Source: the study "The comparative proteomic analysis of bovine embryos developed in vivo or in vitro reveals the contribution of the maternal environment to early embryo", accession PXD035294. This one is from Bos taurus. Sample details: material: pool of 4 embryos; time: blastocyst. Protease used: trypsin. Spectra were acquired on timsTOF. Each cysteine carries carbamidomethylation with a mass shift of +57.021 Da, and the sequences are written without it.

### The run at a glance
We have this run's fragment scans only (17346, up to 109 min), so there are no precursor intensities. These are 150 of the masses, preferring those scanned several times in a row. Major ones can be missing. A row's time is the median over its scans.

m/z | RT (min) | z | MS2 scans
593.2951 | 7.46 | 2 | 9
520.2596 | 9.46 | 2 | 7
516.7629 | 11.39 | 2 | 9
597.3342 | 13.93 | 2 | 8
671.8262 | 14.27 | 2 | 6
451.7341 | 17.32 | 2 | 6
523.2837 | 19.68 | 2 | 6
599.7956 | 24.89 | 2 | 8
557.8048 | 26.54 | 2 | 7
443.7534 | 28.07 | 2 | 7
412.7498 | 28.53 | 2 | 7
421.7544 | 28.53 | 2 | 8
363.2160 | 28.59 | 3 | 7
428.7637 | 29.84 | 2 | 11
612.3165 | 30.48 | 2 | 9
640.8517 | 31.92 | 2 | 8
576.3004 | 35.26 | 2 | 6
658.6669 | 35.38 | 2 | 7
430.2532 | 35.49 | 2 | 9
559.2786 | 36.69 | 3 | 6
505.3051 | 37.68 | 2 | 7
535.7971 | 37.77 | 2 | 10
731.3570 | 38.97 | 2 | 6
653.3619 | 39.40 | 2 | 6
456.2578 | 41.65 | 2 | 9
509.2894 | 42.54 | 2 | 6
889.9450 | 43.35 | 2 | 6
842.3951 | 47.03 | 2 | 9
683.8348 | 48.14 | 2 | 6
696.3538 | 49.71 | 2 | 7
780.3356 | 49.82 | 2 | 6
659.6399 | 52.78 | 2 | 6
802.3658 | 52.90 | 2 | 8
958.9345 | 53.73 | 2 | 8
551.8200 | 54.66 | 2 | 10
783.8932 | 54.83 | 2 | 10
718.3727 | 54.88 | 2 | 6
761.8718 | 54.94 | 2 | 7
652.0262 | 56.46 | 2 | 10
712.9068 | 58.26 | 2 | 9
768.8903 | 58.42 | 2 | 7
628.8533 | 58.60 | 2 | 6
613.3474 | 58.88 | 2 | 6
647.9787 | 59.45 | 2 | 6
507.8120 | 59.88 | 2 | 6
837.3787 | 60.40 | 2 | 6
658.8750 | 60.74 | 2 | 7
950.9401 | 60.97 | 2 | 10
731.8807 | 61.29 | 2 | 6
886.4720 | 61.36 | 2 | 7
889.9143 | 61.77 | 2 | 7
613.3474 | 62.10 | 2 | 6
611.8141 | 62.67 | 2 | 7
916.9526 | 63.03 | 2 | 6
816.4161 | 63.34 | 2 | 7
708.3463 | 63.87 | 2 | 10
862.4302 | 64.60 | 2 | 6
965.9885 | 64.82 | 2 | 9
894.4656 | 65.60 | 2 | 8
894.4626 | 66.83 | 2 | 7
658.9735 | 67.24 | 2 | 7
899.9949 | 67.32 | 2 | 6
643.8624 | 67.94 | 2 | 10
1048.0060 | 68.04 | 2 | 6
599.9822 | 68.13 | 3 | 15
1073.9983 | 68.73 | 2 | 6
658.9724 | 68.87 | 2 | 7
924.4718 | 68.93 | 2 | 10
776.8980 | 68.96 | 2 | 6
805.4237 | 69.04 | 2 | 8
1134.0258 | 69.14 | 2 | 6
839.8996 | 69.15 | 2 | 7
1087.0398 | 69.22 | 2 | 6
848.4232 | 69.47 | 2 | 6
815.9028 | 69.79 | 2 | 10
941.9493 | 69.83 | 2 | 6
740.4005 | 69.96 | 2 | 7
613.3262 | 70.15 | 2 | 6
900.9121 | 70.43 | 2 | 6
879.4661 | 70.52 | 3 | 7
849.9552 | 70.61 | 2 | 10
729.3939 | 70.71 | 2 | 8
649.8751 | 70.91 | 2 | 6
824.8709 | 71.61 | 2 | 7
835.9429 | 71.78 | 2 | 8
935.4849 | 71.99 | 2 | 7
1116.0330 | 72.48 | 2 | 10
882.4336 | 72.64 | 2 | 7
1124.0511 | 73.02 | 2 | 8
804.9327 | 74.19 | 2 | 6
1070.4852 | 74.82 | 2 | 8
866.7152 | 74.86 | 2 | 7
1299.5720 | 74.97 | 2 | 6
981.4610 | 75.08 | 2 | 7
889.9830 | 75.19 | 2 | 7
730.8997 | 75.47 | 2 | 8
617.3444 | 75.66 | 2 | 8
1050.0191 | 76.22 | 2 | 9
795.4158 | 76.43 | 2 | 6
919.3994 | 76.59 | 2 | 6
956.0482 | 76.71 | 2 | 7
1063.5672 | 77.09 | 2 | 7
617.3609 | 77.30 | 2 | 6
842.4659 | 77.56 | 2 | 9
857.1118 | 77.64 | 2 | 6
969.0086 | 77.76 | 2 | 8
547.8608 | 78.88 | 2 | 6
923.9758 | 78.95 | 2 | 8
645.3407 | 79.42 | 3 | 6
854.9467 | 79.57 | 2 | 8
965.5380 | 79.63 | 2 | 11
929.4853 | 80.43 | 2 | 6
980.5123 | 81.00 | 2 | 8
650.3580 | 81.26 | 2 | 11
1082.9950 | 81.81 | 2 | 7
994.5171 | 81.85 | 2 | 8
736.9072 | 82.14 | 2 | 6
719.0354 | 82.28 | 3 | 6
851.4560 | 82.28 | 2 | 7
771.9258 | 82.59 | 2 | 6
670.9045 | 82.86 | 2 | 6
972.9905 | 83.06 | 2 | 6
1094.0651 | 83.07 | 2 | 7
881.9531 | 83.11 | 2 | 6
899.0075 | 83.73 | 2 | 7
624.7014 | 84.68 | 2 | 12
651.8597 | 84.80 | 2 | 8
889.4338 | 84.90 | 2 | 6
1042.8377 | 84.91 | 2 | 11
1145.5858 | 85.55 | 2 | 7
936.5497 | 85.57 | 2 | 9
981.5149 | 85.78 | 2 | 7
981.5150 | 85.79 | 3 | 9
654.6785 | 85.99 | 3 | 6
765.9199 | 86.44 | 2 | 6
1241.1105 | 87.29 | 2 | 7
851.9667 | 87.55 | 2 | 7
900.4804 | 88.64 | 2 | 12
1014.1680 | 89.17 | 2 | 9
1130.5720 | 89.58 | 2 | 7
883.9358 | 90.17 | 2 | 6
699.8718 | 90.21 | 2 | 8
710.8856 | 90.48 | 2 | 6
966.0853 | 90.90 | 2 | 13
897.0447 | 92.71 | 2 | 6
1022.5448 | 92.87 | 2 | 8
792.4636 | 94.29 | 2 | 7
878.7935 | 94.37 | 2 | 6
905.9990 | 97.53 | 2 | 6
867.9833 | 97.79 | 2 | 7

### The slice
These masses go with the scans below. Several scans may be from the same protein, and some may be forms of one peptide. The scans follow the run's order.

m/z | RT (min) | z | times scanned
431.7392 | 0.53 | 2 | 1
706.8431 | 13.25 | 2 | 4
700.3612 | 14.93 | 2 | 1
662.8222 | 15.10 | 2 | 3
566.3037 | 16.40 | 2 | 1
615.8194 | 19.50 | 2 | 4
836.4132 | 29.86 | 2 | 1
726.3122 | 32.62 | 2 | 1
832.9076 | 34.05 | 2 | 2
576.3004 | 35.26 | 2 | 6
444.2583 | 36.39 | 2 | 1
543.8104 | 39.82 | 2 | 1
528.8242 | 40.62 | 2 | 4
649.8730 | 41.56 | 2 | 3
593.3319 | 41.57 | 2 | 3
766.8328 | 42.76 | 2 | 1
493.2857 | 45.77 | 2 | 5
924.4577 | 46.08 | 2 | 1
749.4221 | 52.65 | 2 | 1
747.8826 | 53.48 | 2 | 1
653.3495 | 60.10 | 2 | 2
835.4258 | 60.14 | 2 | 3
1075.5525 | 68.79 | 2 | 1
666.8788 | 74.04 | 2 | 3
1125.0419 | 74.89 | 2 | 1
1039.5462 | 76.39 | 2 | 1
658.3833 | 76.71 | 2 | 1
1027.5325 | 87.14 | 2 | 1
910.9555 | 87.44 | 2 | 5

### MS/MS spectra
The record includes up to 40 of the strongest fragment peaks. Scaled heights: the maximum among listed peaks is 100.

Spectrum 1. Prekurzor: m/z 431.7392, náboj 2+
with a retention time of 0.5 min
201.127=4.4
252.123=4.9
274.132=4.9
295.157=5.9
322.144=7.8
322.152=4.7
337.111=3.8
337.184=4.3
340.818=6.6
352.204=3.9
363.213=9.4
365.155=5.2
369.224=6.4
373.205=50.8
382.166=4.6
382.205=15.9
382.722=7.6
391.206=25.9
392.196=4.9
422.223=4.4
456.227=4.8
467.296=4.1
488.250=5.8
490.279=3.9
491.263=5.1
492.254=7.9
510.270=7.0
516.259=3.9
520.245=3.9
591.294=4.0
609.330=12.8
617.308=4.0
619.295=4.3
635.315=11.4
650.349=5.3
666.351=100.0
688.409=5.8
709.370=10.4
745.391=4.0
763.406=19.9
Interpretation: VPGVHPEK, 0.99
Identified fragments: 373.205 is y3, 382.205 is y7++, 391.206 is internal-PGVH, 492.254 is y4-H2O, 609.330 is y5, 666.351 is y6, 745.391 is y7-H2O, 763.406 is y7

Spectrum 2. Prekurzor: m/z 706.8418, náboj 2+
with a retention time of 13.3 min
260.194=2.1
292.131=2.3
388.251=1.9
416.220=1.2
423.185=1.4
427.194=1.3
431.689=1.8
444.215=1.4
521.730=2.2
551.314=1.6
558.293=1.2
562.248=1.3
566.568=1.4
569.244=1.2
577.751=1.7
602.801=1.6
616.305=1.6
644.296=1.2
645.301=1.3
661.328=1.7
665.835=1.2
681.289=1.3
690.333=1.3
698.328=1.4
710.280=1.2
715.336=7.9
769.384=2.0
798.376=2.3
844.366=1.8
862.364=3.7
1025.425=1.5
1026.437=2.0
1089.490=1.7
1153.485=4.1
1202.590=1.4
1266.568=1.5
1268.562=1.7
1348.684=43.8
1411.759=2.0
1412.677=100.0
Interpretation: SRAEAEAM[+15.9949]YQIK, 0.95
Identified fragments: 260.194 is y2, 388.251 is y3, 416.220 is a4, 427.194 is b4-NH3, 431.689 is b8++, 444.215 is b4, 551.314 is y4, 644.296 is b6, 698.328 is parent-NH3++, 715.336 is b7, 769.384 is y6, 862.364 is b8, 1025.425 is b9, 1089.490 is b10-CH4SO, 1153.485 is b10, 1266.568 is b11, 1412.677 is parent

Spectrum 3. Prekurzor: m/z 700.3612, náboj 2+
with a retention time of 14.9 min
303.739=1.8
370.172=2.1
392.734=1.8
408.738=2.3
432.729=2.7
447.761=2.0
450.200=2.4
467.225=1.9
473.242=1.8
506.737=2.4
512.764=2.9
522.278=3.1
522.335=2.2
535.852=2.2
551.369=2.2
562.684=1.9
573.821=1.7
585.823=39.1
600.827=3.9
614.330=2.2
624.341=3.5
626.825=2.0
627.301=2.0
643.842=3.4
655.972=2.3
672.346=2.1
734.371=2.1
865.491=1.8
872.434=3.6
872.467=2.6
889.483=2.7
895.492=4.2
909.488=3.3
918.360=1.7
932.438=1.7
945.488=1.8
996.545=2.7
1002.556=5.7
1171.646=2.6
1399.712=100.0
Interpretation: GGDPALIRESQEK, 0.99
Identified fragments: 473.242 is y4-H2O, 551.369 is internal-PALIR, 585.823 is y10++, 624.341 is b7, 627.301 is b12++, 872.434 is y7-NH3, 889.483 is y7, 909.488 is b9, 1002.556 is y8

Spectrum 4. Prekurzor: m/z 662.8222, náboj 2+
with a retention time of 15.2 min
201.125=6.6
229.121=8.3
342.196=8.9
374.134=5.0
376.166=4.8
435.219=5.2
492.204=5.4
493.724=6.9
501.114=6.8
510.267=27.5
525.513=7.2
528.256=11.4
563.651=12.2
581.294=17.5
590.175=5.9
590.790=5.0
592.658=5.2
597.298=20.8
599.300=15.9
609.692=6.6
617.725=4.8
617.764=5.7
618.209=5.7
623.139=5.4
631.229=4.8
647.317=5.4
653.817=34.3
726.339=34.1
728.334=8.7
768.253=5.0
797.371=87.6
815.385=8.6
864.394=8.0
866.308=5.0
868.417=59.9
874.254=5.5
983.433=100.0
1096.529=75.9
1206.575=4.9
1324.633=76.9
Interpretation: EVIDAAESPEHK, 0.99
Identified fragments: 201.125 is a2, 229.121 is b2, 342.196 is b3, 510.267 is y4, 528.256 is b5, 581.294 is b6-H2O, 597.298 is y5, 599.300 is b6, 653.817 is parent-H2O++, 726.339 is y6, 728.334 is b7, 797.371 is y7, 815.385 is b8, 868.417 is y8, 983.433 is y9, 1096.529 is y10, 1324.633 is parent

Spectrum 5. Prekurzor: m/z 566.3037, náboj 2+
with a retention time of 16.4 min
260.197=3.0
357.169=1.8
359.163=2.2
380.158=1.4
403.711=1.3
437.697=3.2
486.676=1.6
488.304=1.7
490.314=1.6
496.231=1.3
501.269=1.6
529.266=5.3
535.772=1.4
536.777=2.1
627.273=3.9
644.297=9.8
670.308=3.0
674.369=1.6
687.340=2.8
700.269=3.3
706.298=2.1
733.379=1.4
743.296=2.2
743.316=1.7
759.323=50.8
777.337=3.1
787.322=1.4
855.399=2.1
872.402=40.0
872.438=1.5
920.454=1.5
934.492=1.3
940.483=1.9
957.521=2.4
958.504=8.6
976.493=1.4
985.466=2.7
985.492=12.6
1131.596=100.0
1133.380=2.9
Interpretation: REATADDLIK, 0.99
Identified fragments: 260.197 is y2, 488.304 is y4, 529.266 is b5, 627.273 is b6-NH3, 644.297 is b6, 674.369 is y6, 759.323 is b7, 872.402 is b8, 985.492 is b9, 1131.596 is parent

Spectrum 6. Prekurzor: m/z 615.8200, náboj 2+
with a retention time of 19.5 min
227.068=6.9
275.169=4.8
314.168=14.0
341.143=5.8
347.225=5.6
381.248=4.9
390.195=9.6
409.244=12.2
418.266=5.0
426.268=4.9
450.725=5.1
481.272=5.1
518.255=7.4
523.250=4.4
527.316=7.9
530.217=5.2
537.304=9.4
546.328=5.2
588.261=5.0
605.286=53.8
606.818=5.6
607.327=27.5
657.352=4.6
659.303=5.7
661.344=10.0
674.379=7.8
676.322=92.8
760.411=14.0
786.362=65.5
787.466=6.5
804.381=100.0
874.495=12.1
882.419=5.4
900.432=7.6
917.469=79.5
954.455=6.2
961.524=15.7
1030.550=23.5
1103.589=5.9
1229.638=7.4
Interpretation: EALLQASQDQK, 0.99
Identified fragments: 275.169 is y2, 314.168 is b3, 390.195 is y3, 409.244 is b4-H2O, 426.268 is internal-ALLQ, 450.725 is y8-NH3++, 518.255 is y4, 537.304 is b5-H2O, 588.261 is y5-NH3, 605.286 is y5, 606.818 is parent-H2O++, 659.303 is y6-NH3, 676.322 is y6, 786.362 is y7-H2O, 804.381 is y7, 900.432 is y8-NH3, 917.469 is y8, 1030.550 is y9
Probably mixed in: QAASSLQQASLK, charge 2, m/z 616.33; its peaks: 347.225 is y3, 418.266 is y4, 674.379 is y6, 787.466 is y7, 874.495 is y8, 961.524 is y9

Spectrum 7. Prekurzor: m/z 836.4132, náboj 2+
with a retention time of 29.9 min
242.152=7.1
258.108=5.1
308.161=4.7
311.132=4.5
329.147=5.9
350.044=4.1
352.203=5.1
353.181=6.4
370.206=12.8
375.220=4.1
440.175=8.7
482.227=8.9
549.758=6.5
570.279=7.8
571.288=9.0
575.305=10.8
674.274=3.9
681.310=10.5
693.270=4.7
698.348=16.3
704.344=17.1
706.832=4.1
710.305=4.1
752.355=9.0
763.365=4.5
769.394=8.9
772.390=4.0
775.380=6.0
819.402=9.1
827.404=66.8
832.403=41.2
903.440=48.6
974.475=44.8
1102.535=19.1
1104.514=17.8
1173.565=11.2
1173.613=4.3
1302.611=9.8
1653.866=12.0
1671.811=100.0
Interpretation: QLQEAQAAGAEAEVEK, 0.99
Identified fragments: 242.152 is b2, 258.108 is internal-QE, 311.132 is internal-QEA-H2O, 329.147 is internal-QEA, 352.203 is b3-H2O, 353.181 is b3-NH3, 370.206 is b3, 375.220 is y3, 482.227 is b4-NH3, 570.279 is b5, 575.305 is y5, 681.310 is b6-NH3, 698.348 is b6, 704.344 is y6, 706.832 is y14-H2O++, 752.355 is b7-NH3, 763.365 is y15-H2O++, 769.394 is b7, 772.390 is y15++, 775.380 is y7, 827.404 is parent-H2O++, 832.403 is y8, 903.440 is y9, 974.475 is y10, 1102.535 is y11, 1173.565 is y12, 1302.611 is y13, 1671.811 is parent

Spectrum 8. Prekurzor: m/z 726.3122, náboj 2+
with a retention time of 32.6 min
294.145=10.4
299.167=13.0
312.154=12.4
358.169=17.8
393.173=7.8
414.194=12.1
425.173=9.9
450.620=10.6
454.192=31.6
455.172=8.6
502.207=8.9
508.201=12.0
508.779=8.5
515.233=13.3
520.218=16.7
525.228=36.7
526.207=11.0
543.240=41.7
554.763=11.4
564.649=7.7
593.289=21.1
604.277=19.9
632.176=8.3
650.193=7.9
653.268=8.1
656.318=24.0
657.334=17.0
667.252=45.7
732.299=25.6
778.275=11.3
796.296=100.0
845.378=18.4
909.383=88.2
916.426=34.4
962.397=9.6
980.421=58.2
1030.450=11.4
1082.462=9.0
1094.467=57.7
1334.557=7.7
Interpretation: EDINAIEM[+15.9949]EEDK, 0.99
Identified fragments: 414.194 is internal-DINA, 454.192 is b4-H2O, 455.172 is b4-NH3, 502.207 is y4-H2O, 520.218 is y4, 525.228 is b5-H2O, 526.207 is b5-NH3, 543.240 is b5, 604.277 is y10++, 653.268 is y11-NH3++, 656.318 is b6, 667.252 is y5, 732.299 is y6-CH4SO, 796.296 is y6, 909.383 is y7, 916.426 is y8-CH4SO, 962.397 is y8-H2O, 980.421 is y8, 1094.467 is y9

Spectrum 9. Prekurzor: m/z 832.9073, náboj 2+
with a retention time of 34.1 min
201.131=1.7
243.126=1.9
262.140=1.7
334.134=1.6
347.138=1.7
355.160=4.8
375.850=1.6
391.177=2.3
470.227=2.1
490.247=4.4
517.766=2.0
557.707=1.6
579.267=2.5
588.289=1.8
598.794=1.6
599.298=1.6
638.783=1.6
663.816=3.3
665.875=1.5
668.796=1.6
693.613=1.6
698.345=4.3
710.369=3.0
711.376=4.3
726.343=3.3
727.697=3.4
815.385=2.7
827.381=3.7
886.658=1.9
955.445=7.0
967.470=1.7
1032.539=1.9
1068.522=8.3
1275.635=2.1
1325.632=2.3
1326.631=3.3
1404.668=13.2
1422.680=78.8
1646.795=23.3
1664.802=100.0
Interpretation: ELPEQLQEHAVEDK, 0.99
Identified fragments: 262.140 is y2, 355.160 is internal-PEQ, 391.177 is y3, 490.247 is y4, 579.267 is b5-H2O, 588.289 is b10++, 598.794 is y10++, 599.298 is y10++ isotope, 698.345 is y6, 710.369 is b6, 827.381 is y7, 955.445 is y8, 967.470 is b8, 1068.522 is y9, 1325.632 is y11, 1326.631 is y11 isotope, 1404.668 is y12-H2O, 1422.680 is y12, 1664.802 is parent

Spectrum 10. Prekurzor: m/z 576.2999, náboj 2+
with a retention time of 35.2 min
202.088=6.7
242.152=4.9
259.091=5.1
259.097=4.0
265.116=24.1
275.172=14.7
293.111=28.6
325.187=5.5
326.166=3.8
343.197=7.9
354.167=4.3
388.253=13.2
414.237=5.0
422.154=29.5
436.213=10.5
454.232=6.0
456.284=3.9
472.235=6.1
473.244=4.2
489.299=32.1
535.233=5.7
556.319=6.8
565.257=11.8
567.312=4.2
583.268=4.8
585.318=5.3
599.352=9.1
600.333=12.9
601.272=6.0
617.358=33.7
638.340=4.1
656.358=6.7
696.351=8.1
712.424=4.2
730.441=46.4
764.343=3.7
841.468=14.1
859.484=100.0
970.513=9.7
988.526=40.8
Interpretation: YEELQTLAGK, 0.99
Identified fragments: 259.091 is internal-EE, 265.116 is a2, 275.172 is y3, 293.111 is b2, 325.187 is internal-LQT-H2O, 343.197 is internal-LQT, 388.253 is y4, 422.154 is b3, 472.235 is internal-ELQT, 489.299 is y5, 535.233 is b4, 599.352 is y6-H2O, 600.333 is y6-NH3, 617.358 is y6, 712.424 is y7-H2O, 730.441 is y7, 764.343 is b6, 841.468 is y8-H2O, 859.484 is y8, 970.513 is y9-H2O, 988.526 is y9

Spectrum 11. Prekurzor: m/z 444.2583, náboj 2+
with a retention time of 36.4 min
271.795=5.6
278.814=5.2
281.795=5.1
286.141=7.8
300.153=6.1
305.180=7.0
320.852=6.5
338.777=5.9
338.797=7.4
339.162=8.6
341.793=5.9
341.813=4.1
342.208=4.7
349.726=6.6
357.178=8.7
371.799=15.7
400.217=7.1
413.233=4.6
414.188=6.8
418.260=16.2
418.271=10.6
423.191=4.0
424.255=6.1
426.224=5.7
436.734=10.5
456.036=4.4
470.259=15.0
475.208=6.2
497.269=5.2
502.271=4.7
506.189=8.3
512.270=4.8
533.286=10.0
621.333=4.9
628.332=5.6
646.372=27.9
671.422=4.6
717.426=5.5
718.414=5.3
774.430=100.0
Interpretation: LGALDIASK, 0.50; or QLIDITGK, 0.40
Identified fragments, assuming the first: 300.153 is internal-ALD, 305.180 is y3, 418.260 is y4, 470.259 is b5, 533.286 is y5, 646.372 is y6, 774.430 is y8

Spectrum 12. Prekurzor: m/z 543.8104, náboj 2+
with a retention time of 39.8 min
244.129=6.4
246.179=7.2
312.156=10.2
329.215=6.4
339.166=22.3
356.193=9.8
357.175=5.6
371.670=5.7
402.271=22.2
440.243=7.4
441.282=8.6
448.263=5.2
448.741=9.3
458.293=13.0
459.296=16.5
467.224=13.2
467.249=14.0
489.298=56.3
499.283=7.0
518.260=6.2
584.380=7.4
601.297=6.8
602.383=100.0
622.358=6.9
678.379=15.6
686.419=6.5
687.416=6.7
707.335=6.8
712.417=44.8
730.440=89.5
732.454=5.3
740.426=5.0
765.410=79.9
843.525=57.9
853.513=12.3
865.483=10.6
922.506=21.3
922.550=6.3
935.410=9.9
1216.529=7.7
Interpretation: ENLQLSGVVK, 0.99
Identified fragments: 244.129 is internal-SGV, 246.179 is y2, 339.166 is b3-H2O, 356.193 is internal-NLQ, 357.175 is b3, 402.271 is y4, 467.224 is b4-H2O, 489.298 is y5, 602.383 is y6, 730.440 is y7, 843.525 is y8

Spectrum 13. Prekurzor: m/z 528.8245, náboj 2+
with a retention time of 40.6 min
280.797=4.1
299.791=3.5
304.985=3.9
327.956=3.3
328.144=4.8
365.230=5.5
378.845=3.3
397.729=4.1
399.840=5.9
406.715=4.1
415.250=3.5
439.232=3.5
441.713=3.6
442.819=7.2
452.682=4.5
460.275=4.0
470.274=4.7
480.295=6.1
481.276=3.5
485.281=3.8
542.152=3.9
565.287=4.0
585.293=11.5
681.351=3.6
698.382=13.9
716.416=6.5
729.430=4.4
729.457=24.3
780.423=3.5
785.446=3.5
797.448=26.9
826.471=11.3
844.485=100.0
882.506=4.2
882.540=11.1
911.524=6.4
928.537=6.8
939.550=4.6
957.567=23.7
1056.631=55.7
Interpretation: VIDLRAELK, 0.98
Identified fragments: 365.230 is y6++, 460.275 is y4, 729.457 is y6, 780.423 is b7-NH3, 797.448 is b7, 826.471 is y7-H2O, 844.485 is y7, 939.550 is y8-H2O, 957.567 is y8, 1056.631 is parent

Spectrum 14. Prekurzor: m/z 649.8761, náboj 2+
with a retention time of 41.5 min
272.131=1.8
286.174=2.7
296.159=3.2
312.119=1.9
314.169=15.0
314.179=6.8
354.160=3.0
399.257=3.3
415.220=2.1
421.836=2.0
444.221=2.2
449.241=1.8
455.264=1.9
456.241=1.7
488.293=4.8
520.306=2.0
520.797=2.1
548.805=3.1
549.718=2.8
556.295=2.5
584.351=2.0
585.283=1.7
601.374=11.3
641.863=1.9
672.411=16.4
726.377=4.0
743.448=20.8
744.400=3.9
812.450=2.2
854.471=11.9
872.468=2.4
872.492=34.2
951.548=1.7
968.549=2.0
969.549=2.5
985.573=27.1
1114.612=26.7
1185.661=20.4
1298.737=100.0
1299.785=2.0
Interpretation: LAELEAALRNAK, 0.99
Identified fragments: 286.174 is a3, 296.159 is b3-H2O, 314.169 is b3, 314.179 is y3-H2O, 488.293 is y4, 548.805 is y10-H2O++, 556.295 is b5, 584.351 is y5-NH3, 601.374 is y5, 672.411 is y6, 743.448 is y7, 854.471 is y8-H2O, 872.492 is y8, 968.549 is y9-NH3, 985.573 is y9, 1114.612 is y10, 1185.661 is y11, 1298.737 is parent

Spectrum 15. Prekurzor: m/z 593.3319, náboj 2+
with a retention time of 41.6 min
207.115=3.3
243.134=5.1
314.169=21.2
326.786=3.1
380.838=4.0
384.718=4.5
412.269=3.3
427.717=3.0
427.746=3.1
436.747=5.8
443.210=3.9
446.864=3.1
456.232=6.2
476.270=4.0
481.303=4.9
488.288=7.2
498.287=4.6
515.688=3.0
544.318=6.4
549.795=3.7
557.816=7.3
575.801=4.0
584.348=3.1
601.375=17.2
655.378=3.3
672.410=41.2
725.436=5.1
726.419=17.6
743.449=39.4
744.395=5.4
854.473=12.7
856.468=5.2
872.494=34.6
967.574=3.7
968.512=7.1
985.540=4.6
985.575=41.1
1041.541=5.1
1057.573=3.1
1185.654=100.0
Relative to scan 14, the neutral mass is about 113.09 Da lighter. Recurring here: scan 14's y4, y5, y6, y7, y8 and y9. Moved by the same mass: scan 14's b5 to 443.210 (b4 here).
Interpretation: AELEAALRNAK, 0.99
Identified fragments: 243.134 is internal-EL, 314.169 is b3, 427.746 is b8++, 436.747 is y8++, 443.210 is b4, 488.288 is y4, 557.816 is y10++, 584.348 is y5-NH3, 601.375 is y5, 655.378 is y6-NH3, 672.410 is y6, 726.419 is y7-NH3, 743.449 is y7, 854.473 is b8, 872.494 is y8, 967.574 is y9-H2O, 968.512 is b9, 985.575 is y9, 1185.654 is parent

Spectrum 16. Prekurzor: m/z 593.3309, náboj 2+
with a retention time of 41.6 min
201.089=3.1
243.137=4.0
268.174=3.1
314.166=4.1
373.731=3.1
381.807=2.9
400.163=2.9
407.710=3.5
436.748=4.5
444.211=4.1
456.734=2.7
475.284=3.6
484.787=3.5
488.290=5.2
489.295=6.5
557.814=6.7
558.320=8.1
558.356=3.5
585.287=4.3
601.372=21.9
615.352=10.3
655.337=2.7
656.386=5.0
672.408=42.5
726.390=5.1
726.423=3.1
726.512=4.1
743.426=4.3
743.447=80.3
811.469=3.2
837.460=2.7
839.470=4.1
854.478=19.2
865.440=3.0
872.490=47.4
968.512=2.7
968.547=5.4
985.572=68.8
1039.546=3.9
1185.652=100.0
The same precursor as scan 15 and at about the same time. Recurring here: that scan's y4, y5, y6, y7, y8, y8++, y9 and y10++.
Interpretation: AELEAALRNAK, 0.99
Identified fragments: 201.089 is b2, 314.166 is b3, 436.748 is y8++, 488.290 is y4, 557.814 is y10++, 558.320 is y10++ isotope, 585.287 is b6, 601.372 is y5, 672.408 is y6, 726.423 is y7-NH3, 743.447 is y7, 854.478 is b8, 872.490 is y8, 968.512 is b9, 968.547 is y9-NH3, 985.572 is y9, 1039.546 is b10, 1185.652 is parent

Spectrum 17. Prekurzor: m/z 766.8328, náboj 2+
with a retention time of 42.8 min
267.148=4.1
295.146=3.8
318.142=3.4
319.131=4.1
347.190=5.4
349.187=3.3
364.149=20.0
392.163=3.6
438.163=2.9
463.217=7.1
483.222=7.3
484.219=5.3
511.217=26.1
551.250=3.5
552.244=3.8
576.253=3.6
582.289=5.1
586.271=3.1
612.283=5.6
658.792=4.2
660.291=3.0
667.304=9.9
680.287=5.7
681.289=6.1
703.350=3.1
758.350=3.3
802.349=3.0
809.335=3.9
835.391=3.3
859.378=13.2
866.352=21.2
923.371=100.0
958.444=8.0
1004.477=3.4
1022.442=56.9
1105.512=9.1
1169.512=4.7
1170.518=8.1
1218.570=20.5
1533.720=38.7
Interpretation: TDFFVGGEEGM[+15.9949]AEK, 0.99
Identified fragments: 267.148 is internal-FF-CO, 295.146 is internal-FF, 347.190 is y3, 364.149 is b3, 483.222 is a4, 511.217 is b4, 551.250 is y5, 576.253 is y11-H2O++, 658.792 is y12++, 667.304 is b6, 680.287 is y6, 809.335 is y7, 859.378 is y9-CH4SO, 866.352 is y8, 923.371 is y9, 958.444 is y10-CH4SO, 1022.442 is y10, 1105.512 is y11-CH4SO, 1169.512 is y11

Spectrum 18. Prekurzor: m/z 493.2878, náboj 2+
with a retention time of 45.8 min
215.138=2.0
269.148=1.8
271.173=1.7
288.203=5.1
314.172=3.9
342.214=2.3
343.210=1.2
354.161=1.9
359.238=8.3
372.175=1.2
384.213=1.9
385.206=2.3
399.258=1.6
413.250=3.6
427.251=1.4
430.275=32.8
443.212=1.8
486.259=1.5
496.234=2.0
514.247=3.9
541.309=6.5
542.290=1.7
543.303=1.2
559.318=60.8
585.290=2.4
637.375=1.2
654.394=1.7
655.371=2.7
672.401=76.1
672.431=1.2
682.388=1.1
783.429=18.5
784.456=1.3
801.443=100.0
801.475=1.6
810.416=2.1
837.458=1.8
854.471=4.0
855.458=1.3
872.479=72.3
Against scan 14, this peptide measures about 313.18 Da lighter. The peaks in common include scan 14's b3. Shifted by that mass: that scan's y5 to 288.203 (y2 here), y6 to 359.238 (y3 here), y7 to 430.275 (y4 here), y8 to 559.318 (y5 here), y9 to 672.401 (y6 here).
Interpretation: LAELEAALR, 0.99
Identified fragments: 271.173 is y2-NH3, 288.203 is y2, 314.172 is b3, 342.214 is y3-NH3, 359.238 is y3, 372.175 is internal-ELE, 385.206 is internal-LEAA, 399.258 is a4, 413.250 is y4-NH3, 427.251 is b4, 430.275 is y4, 443.212 is internal-AELE, 541.309 is y5-H2O, 542.290 is y5-NH3, 559.318 is y5, 654.394 is y6-H2O, 655.371 is y6-NH3, 672.401 is y6, 783.429 is y7-H2O, 801.443 is y7, 854.471 is y8-H2O, 855.458 is y8-NH3, 872.479 is y8

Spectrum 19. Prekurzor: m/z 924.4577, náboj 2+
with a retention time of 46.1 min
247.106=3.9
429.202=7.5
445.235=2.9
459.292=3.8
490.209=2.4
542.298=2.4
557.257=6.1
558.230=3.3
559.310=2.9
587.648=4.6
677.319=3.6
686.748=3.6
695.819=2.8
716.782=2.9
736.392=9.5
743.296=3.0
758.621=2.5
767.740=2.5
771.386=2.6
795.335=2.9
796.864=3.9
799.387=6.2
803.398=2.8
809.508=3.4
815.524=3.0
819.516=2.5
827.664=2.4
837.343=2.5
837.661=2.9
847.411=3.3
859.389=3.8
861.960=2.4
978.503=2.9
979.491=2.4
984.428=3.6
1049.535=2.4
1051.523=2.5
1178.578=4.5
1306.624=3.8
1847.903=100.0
Interpretation: LEGELQEANQNYQALK, 0.99
Identified fragments: 429.202 is b4, 459.292 is y4, 736.392 is y6, 771.386 is a7, 799.387 is b7, 803.398 is y14++, 859.389 is y15-NH3++, 978.503 is y8, 1049.535 is y9, 1178.578 is y10, 1306.624 is y11, 1847.903 is parent

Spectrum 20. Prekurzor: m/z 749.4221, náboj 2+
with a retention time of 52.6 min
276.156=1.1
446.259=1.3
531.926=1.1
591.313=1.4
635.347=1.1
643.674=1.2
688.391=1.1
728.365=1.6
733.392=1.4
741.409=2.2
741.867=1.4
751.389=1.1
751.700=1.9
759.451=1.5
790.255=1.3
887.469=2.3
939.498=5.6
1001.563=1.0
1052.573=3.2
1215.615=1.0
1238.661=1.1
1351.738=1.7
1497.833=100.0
Interpretation: NINRLQAEIEGLK, 0.90
Identified fragments: 446.259 is y4, 591.313 is b10++, 688.391 is y6, 741.409 is y7-H2O, 887.469 is y8, 939.498 is b8, 1052.573 is b9, 1238.661 is b11, 1351.738 is b12, 1497.833 is parent

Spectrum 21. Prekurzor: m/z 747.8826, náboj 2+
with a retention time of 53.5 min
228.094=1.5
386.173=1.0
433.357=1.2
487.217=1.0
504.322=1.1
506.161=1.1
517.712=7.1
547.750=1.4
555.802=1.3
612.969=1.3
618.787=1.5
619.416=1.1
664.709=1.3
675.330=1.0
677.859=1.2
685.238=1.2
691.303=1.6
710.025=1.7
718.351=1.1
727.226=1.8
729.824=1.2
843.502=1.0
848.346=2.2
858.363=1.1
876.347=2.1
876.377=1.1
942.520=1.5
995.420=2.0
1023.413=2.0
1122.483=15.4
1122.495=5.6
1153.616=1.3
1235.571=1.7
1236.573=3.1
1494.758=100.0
Interpretation: RTDMENEFVIIK, 0.90
Identified fragments: 619.416 is y5, 876.347 is b7, 995.420 is a8, 1023.413 is b8, 1122.483 is b9, 1235.571 is b10, 1494.758 is parent

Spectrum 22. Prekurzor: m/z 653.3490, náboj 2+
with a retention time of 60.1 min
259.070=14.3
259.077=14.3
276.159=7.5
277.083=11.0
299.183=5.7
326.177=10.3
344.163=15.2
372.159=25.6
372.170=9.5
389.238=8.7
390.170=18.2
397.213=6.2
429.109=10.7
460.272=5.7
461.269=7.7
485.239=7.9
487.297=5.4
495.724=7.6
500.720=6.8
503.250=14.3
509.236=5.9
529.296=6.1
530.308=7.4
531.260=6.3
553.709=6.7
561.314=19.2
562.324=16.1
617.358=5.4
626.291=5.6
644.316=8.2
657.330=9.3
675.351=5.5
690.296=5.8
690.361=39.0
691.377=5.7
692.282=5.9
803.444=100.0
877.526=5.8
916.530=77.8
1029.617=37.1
Interpretation: EM[+15.9949]IILETALEK, 0.99
Identified fragments: 259.077 is b2-H2O, 276.159 is y2, 277.083 is b2, 372.159 is b3-H2O, 389.238 is y3, 390.170 is b3, 460.272 is y4, 485.239 is b4-H2O, 503.250 is b4, 561.314 is y5, 690.361 is y6, 803.444 is y7, 916.530 is y8, 1029.617 is y9

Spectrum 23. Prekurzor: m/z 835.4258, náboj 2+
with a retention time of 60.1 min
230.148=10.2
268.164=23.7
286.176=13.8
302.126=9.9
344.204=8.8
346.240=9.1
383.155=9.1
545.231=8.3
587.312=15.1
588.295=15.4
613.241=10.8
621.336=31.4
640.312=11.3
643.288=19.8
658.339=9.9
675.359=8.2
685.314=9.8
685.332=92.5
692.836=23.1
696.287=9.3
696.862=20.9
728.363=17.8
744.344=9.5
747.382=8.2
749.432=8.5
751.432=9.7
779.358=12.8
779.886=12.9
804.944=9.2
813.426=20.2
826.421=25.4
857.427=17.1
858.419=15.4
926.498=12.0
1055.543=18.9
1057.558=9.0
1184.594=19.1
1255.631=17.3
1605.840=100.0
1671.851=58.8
Interpretation: LTAEAEELKPFFM[+15.9949]K, 0.99
Identified fragments: 230.148 is y2-CH4SO, 268.164 is b3-H2O, 286.176 is b3, 588.295 is y4, 621.336 is y5-CH4SO, 685.332 is y5, 692.836 is y11++, 728.363 is y12++, 744.344 is b7, 749.432 is y6-CH4SO, 813.426 is y6, 826.421 is parent-H2O++, 857.427 is b8, 926.498 is y7, 1055.543 is y8, 1184.594 is y9, 1255.631 is y10

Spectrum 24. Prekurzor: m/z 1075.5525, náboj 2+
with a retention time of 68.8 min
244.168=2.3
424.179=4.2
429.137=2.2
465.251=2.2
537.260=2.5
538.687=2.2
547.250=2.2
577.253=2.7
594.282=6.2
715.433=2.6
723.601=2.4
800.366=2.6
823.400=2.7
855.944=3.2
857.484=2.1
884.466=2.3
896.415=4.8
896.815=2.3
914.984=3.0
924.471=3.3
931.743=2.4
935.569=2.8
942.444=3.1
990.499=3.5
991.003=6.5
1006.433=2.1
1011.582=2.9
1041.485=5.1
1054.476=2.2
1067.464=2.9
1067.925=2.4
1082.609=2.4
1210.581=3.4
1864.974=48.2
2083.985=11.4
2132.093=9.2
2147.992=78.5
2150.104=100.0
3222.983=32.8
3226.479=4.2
Interpretation: VADPGPGGTSGTAAALDGIGGALPK, 0.90
Identified fragments: 244.168 is y2, 537.260 is b6, 594.282 is b7, 855.944 is y20++, 884.466 is y21++, 896.415 is b11, 924.471 is y22-NH3++, 990.499 is y23++, 991.003 is y23++ isotope, 1011.582 is y11, 1082.609 is y12, 1210.581 is b15, 1864.974 is y22, 2150.104 is parent

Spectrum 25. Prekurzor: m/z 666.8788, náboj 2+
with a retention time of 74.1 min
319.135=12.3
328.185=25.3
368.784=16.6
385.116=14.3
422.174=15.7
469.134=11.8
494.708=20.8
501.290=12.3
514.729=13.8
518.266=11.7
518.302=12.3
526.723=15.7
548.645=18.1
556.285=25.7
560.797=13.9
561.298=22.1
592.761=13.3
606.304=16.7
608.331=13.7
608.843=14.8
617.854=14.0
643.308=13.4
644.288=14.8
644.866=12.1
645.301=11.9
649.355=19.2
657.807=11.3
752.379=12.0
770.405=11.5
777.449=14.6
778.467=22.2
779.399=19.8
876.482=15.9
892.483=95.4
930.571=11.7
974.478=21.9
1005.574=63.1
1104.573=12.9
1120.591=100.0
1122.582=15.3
Interpretation: VLDLDLFRVDK, 0.90
Identified fragments: 328.185 is b3, 518.266 is internal-FRVD, 556.285 is b5, 560.797 is y9++, 608.331 is y10-H2O++, 777.449 is y6, 892.483 is y7, 1005.574 is y8, 1120.591 is y9

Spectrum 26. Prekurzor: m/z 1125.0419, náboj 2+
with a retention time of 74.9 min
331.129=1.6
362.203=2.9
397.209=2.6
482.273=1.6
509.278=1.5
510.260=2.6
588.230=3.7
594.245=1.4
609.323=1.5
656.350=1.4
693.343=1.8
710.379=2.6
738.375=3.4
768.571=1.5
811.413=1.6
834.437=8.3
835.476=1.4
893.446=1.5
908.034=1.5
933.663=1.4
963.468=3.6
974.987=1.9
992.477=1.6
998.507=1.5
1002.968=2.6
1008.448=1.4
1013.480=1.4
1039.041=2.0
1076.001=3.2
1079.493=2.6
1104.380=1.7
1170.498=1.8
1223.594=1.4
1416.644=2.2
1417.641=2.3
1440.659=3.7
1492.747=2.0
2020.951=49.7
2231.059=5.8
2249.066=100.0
Interpretation: VEPANNLATDFNEPLDFSQK, 0.90
Identified fragments: 362.203 is y3, 397.209 is b4, 509.278 is y4, 710.379 is a7, 738.375 is b7, 834.437 is y7, 893.446 is b9-NH3, 963.468 is y8, 1008.448 is b10-NH3, 1440.659 is y12, 2020.951 is y18, 2249.066 is parent

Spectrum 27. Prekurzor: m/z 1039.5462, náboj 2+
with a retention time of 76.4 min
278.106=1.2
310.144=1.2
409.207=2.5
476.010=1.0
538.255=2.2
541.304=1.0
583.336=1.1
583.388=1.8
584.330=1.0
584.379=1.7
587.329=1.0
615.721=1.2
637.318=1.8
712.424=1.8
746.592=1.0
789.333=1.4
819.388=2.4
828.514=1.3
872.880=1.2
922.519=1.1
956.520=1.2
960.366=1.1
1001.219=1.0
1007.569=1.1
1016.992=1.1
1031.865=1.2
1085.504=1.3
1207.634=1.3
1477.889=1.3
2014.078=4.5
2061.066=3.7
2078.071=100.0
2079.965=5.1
Interpretation: LKLEVELGNM[+15.9949]QGLVEDFK, 0.90
Identified fragments: 409.207 is y3, 538.255 is y4, 637.318 is y5, 712.424 is b6, 2078.071 is parent

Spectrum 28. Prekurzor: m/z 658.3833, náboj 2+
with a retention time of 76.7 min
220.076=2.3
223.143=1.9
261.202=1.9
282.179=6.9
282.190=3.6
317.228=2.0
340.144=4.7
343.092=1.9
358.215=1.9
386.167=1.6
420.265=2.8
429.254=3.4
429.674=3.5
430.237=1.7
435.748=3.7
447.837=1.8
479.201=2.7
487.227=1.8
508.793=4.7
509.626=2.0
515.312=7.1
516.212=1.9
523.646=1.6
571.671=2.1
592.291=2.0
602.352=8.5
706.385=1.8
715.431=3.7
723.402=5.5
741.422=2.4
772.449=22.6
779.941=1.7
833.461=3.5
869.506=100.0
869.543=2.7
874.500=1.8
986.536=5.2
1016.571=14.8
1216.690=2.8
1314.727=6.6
Interpretation: VSLFPGLSPSALK, 0.99
Identified fragments: 282.179 is b3-H2O, 358.215 is y7++, 429.254 is b4-H2O, 508.793 is y10++, 515.312 is y5, 602.352 is y6, 715.431 is y7, 772.449 is y8, 869.506 is y9, 1016.571 is y10, 1216.690 is y12

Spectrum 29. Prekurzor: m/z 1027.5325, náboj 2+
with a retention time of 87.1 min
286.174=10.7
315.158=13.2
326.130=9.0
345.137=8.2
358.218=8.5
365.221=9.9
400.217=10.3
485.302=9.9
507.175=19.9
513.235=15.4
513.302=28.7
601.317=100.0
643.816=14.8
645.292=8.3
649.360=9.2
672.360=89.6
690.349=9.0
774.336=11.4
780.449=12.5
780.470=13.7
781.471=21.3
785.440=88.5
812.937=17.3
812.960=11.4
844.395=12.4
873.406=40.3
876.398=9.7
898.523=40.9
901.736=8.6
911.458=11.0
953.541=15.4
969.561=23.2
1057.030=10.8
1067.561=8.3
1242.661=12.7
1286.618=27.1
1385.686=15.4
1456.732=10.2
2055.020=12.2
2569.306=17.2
Interpretation: no peptide assigned

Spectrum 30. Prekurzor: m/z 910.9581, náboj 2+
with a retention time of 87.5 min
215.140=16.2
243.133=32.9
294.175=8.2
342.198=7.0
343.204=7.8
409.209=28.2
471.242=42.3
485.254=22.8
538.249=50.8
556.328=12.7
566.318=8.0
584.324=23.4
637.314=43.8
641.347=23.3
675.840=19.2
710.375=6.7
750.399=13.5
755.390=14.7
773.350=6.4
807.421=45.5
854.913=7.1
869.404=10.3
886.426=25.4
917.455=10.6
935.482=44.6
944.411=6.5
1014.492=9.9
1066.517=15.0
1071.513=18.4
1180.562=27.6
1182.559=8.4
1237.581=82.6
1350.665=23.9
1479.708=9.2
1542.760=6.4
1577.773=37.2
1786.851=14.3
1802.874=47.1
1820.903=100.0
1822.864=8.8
Against scan 27, this peptide measures about 257.18 Da lighter. Recurring here: that scan's y3, y4 and y5.
Interpretation: LEVELGNMQGLVEDFK, 0.99
Identified fragments: 215.140 is a2, 243.133 is b2, 342.198 is b3, 409.209 is y3, 471.242 is b4, 538.249 is y4, 556.328 is a5, 566.318 is b5-H2O, 584.324 is b5, 637.314 is y5, 641.347 is b6, 675.840 is y12++, 750.399 is y6, 755.390 is b7, 807.421 is y7, 869.404 is b8-NH3, 886.426 is b8, 935.482 is y8, 1014.492 is b9, 1066.517 is y9, 1071.513 is b10, 1180.562 is y10, 1237.581 is y11, 1350.665 is y12, 1479.708 is y13, 1820.903 is parent

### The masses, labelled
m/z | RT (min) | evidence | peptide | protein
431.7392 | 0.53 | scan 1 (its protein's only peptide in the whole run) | VPGVHPEK | SLC2A5 (rests on one peptide)
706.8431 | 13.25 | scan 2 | SRAEAEAM[+15.9949]YQIK | KRT8 (or a close relative)
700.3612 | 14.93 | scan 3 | GGDPALIRESQEK | SARS1
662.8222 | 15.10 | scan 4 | EVIDAAESPEHK | SLC16A1
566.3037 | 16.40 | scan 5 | REATADDLIK | DDB1
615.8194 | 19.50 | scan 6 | EALLQASQDQK | MSN
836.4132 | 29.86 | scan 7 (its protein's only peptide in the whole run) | QLQEAQAAGAEAEVEK | FEN1 (rests on one peptide)
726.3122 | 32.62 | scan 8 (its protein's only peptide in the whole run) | EDINAIEM[+15.9949]EEDK | RBM25 (rests on one peptide)
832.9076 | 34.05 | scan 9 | ELPEQLQEHAVEDK | SAFB
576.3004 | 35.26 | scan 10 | YEELQTLAGK | KRT8 (or a close relative)
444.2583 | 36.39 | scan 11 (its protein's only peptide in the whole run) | LGALDIASK (uncertain) | WDR43, if the peptide is right (rests on one peptide)
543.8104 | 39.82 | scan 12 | ENLQLSGVVK | Ladinin-1 (A0AAA9RYM6)
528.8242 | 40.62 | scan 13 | VIDLRAELK | SAFB
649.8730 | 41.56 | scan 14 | LAELEAALRNAK | KRT8 (or a close relative)
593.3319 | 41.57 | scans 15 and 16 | AELEAALRNAK | KRT8 (or a close relative)
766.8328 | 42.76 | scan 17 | TDFFVGGEEGM[+15.9949]AEK | NUDC
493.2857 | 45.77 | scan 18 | LAELEAALR | KRT8 (or a close relative)
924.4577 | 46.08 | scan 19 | LEGELQEANQNYQALK | ATP6V0A4
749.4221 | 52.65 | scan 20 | NINRLQAEIEGLK | KRT8 (or a close relative)
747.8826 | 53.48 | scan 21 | RTDMENEFVIIK | KRT8 (or a close relative)
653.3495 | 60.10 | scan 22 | EM[+15.9949]IILETALEK | ATP6V0A4
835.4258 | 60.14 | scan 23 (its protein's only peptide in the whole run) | LTAEAEELKPFFM[+15.9949]K | SOAT1 (rests on one peptide)
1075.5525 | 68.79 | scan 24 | VADPGPGGTSGTAAALDGIGGALPK | RREB1
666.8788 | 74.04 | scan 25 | VLDLDLFRVDK | SARS1
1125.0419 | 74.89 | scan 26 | VEPANNLATDFNEPLDFSQK | RREB1
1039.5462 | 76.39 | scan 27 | LKLEVELGNM[+15.9949]QGLVEDFK | KRT8 (or a close relative)
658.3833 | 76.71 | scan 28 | VSLFPGLSPSALK | TNKS1BP1
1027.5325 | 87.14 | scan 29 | unknown | -
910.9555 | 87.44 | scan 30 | LEVELGNMQGLVEDFK | KRT8 (or a close relative)

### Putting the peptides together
- Scans 2, 10, 14, 15, 16, 18, 20, 21, 27 and 30: 9 peptides of Keratin, type II cytoskeletal 8 (KRT8, P05786). These scans cover residues 166-183, 193-204, 281-302, 320-332 and 360-371 of its 478 residues. 1 of the peptides could also come from a close relative.
- Scans 3 and 25: 2 peptides of Serine--tRNA ligase, cytoplasmic (SARS1, Q9GMB8). These scans cover residues 2-25 of its 514 residues.
- Scans 9 and 13: 2 peptides of Scaffold attachment factor B (SAFB, A0AAF6DM79). These scans cover residues 94-102 and 231-244 of its 961 residues.
- Scans 19 and 22: 2 peptides of V-type proton ATPase subunit a (ATP6V0A4, E1BGJ7). These scans cover residues 92-118 of its 834 residues.
- Scans 24 and 26: 2 peptides of Ras-responsive element-binding protein 1 (RREB1, E1BN44). These scans cover residues 873-892 and 1075-1099 of its 1745 residues.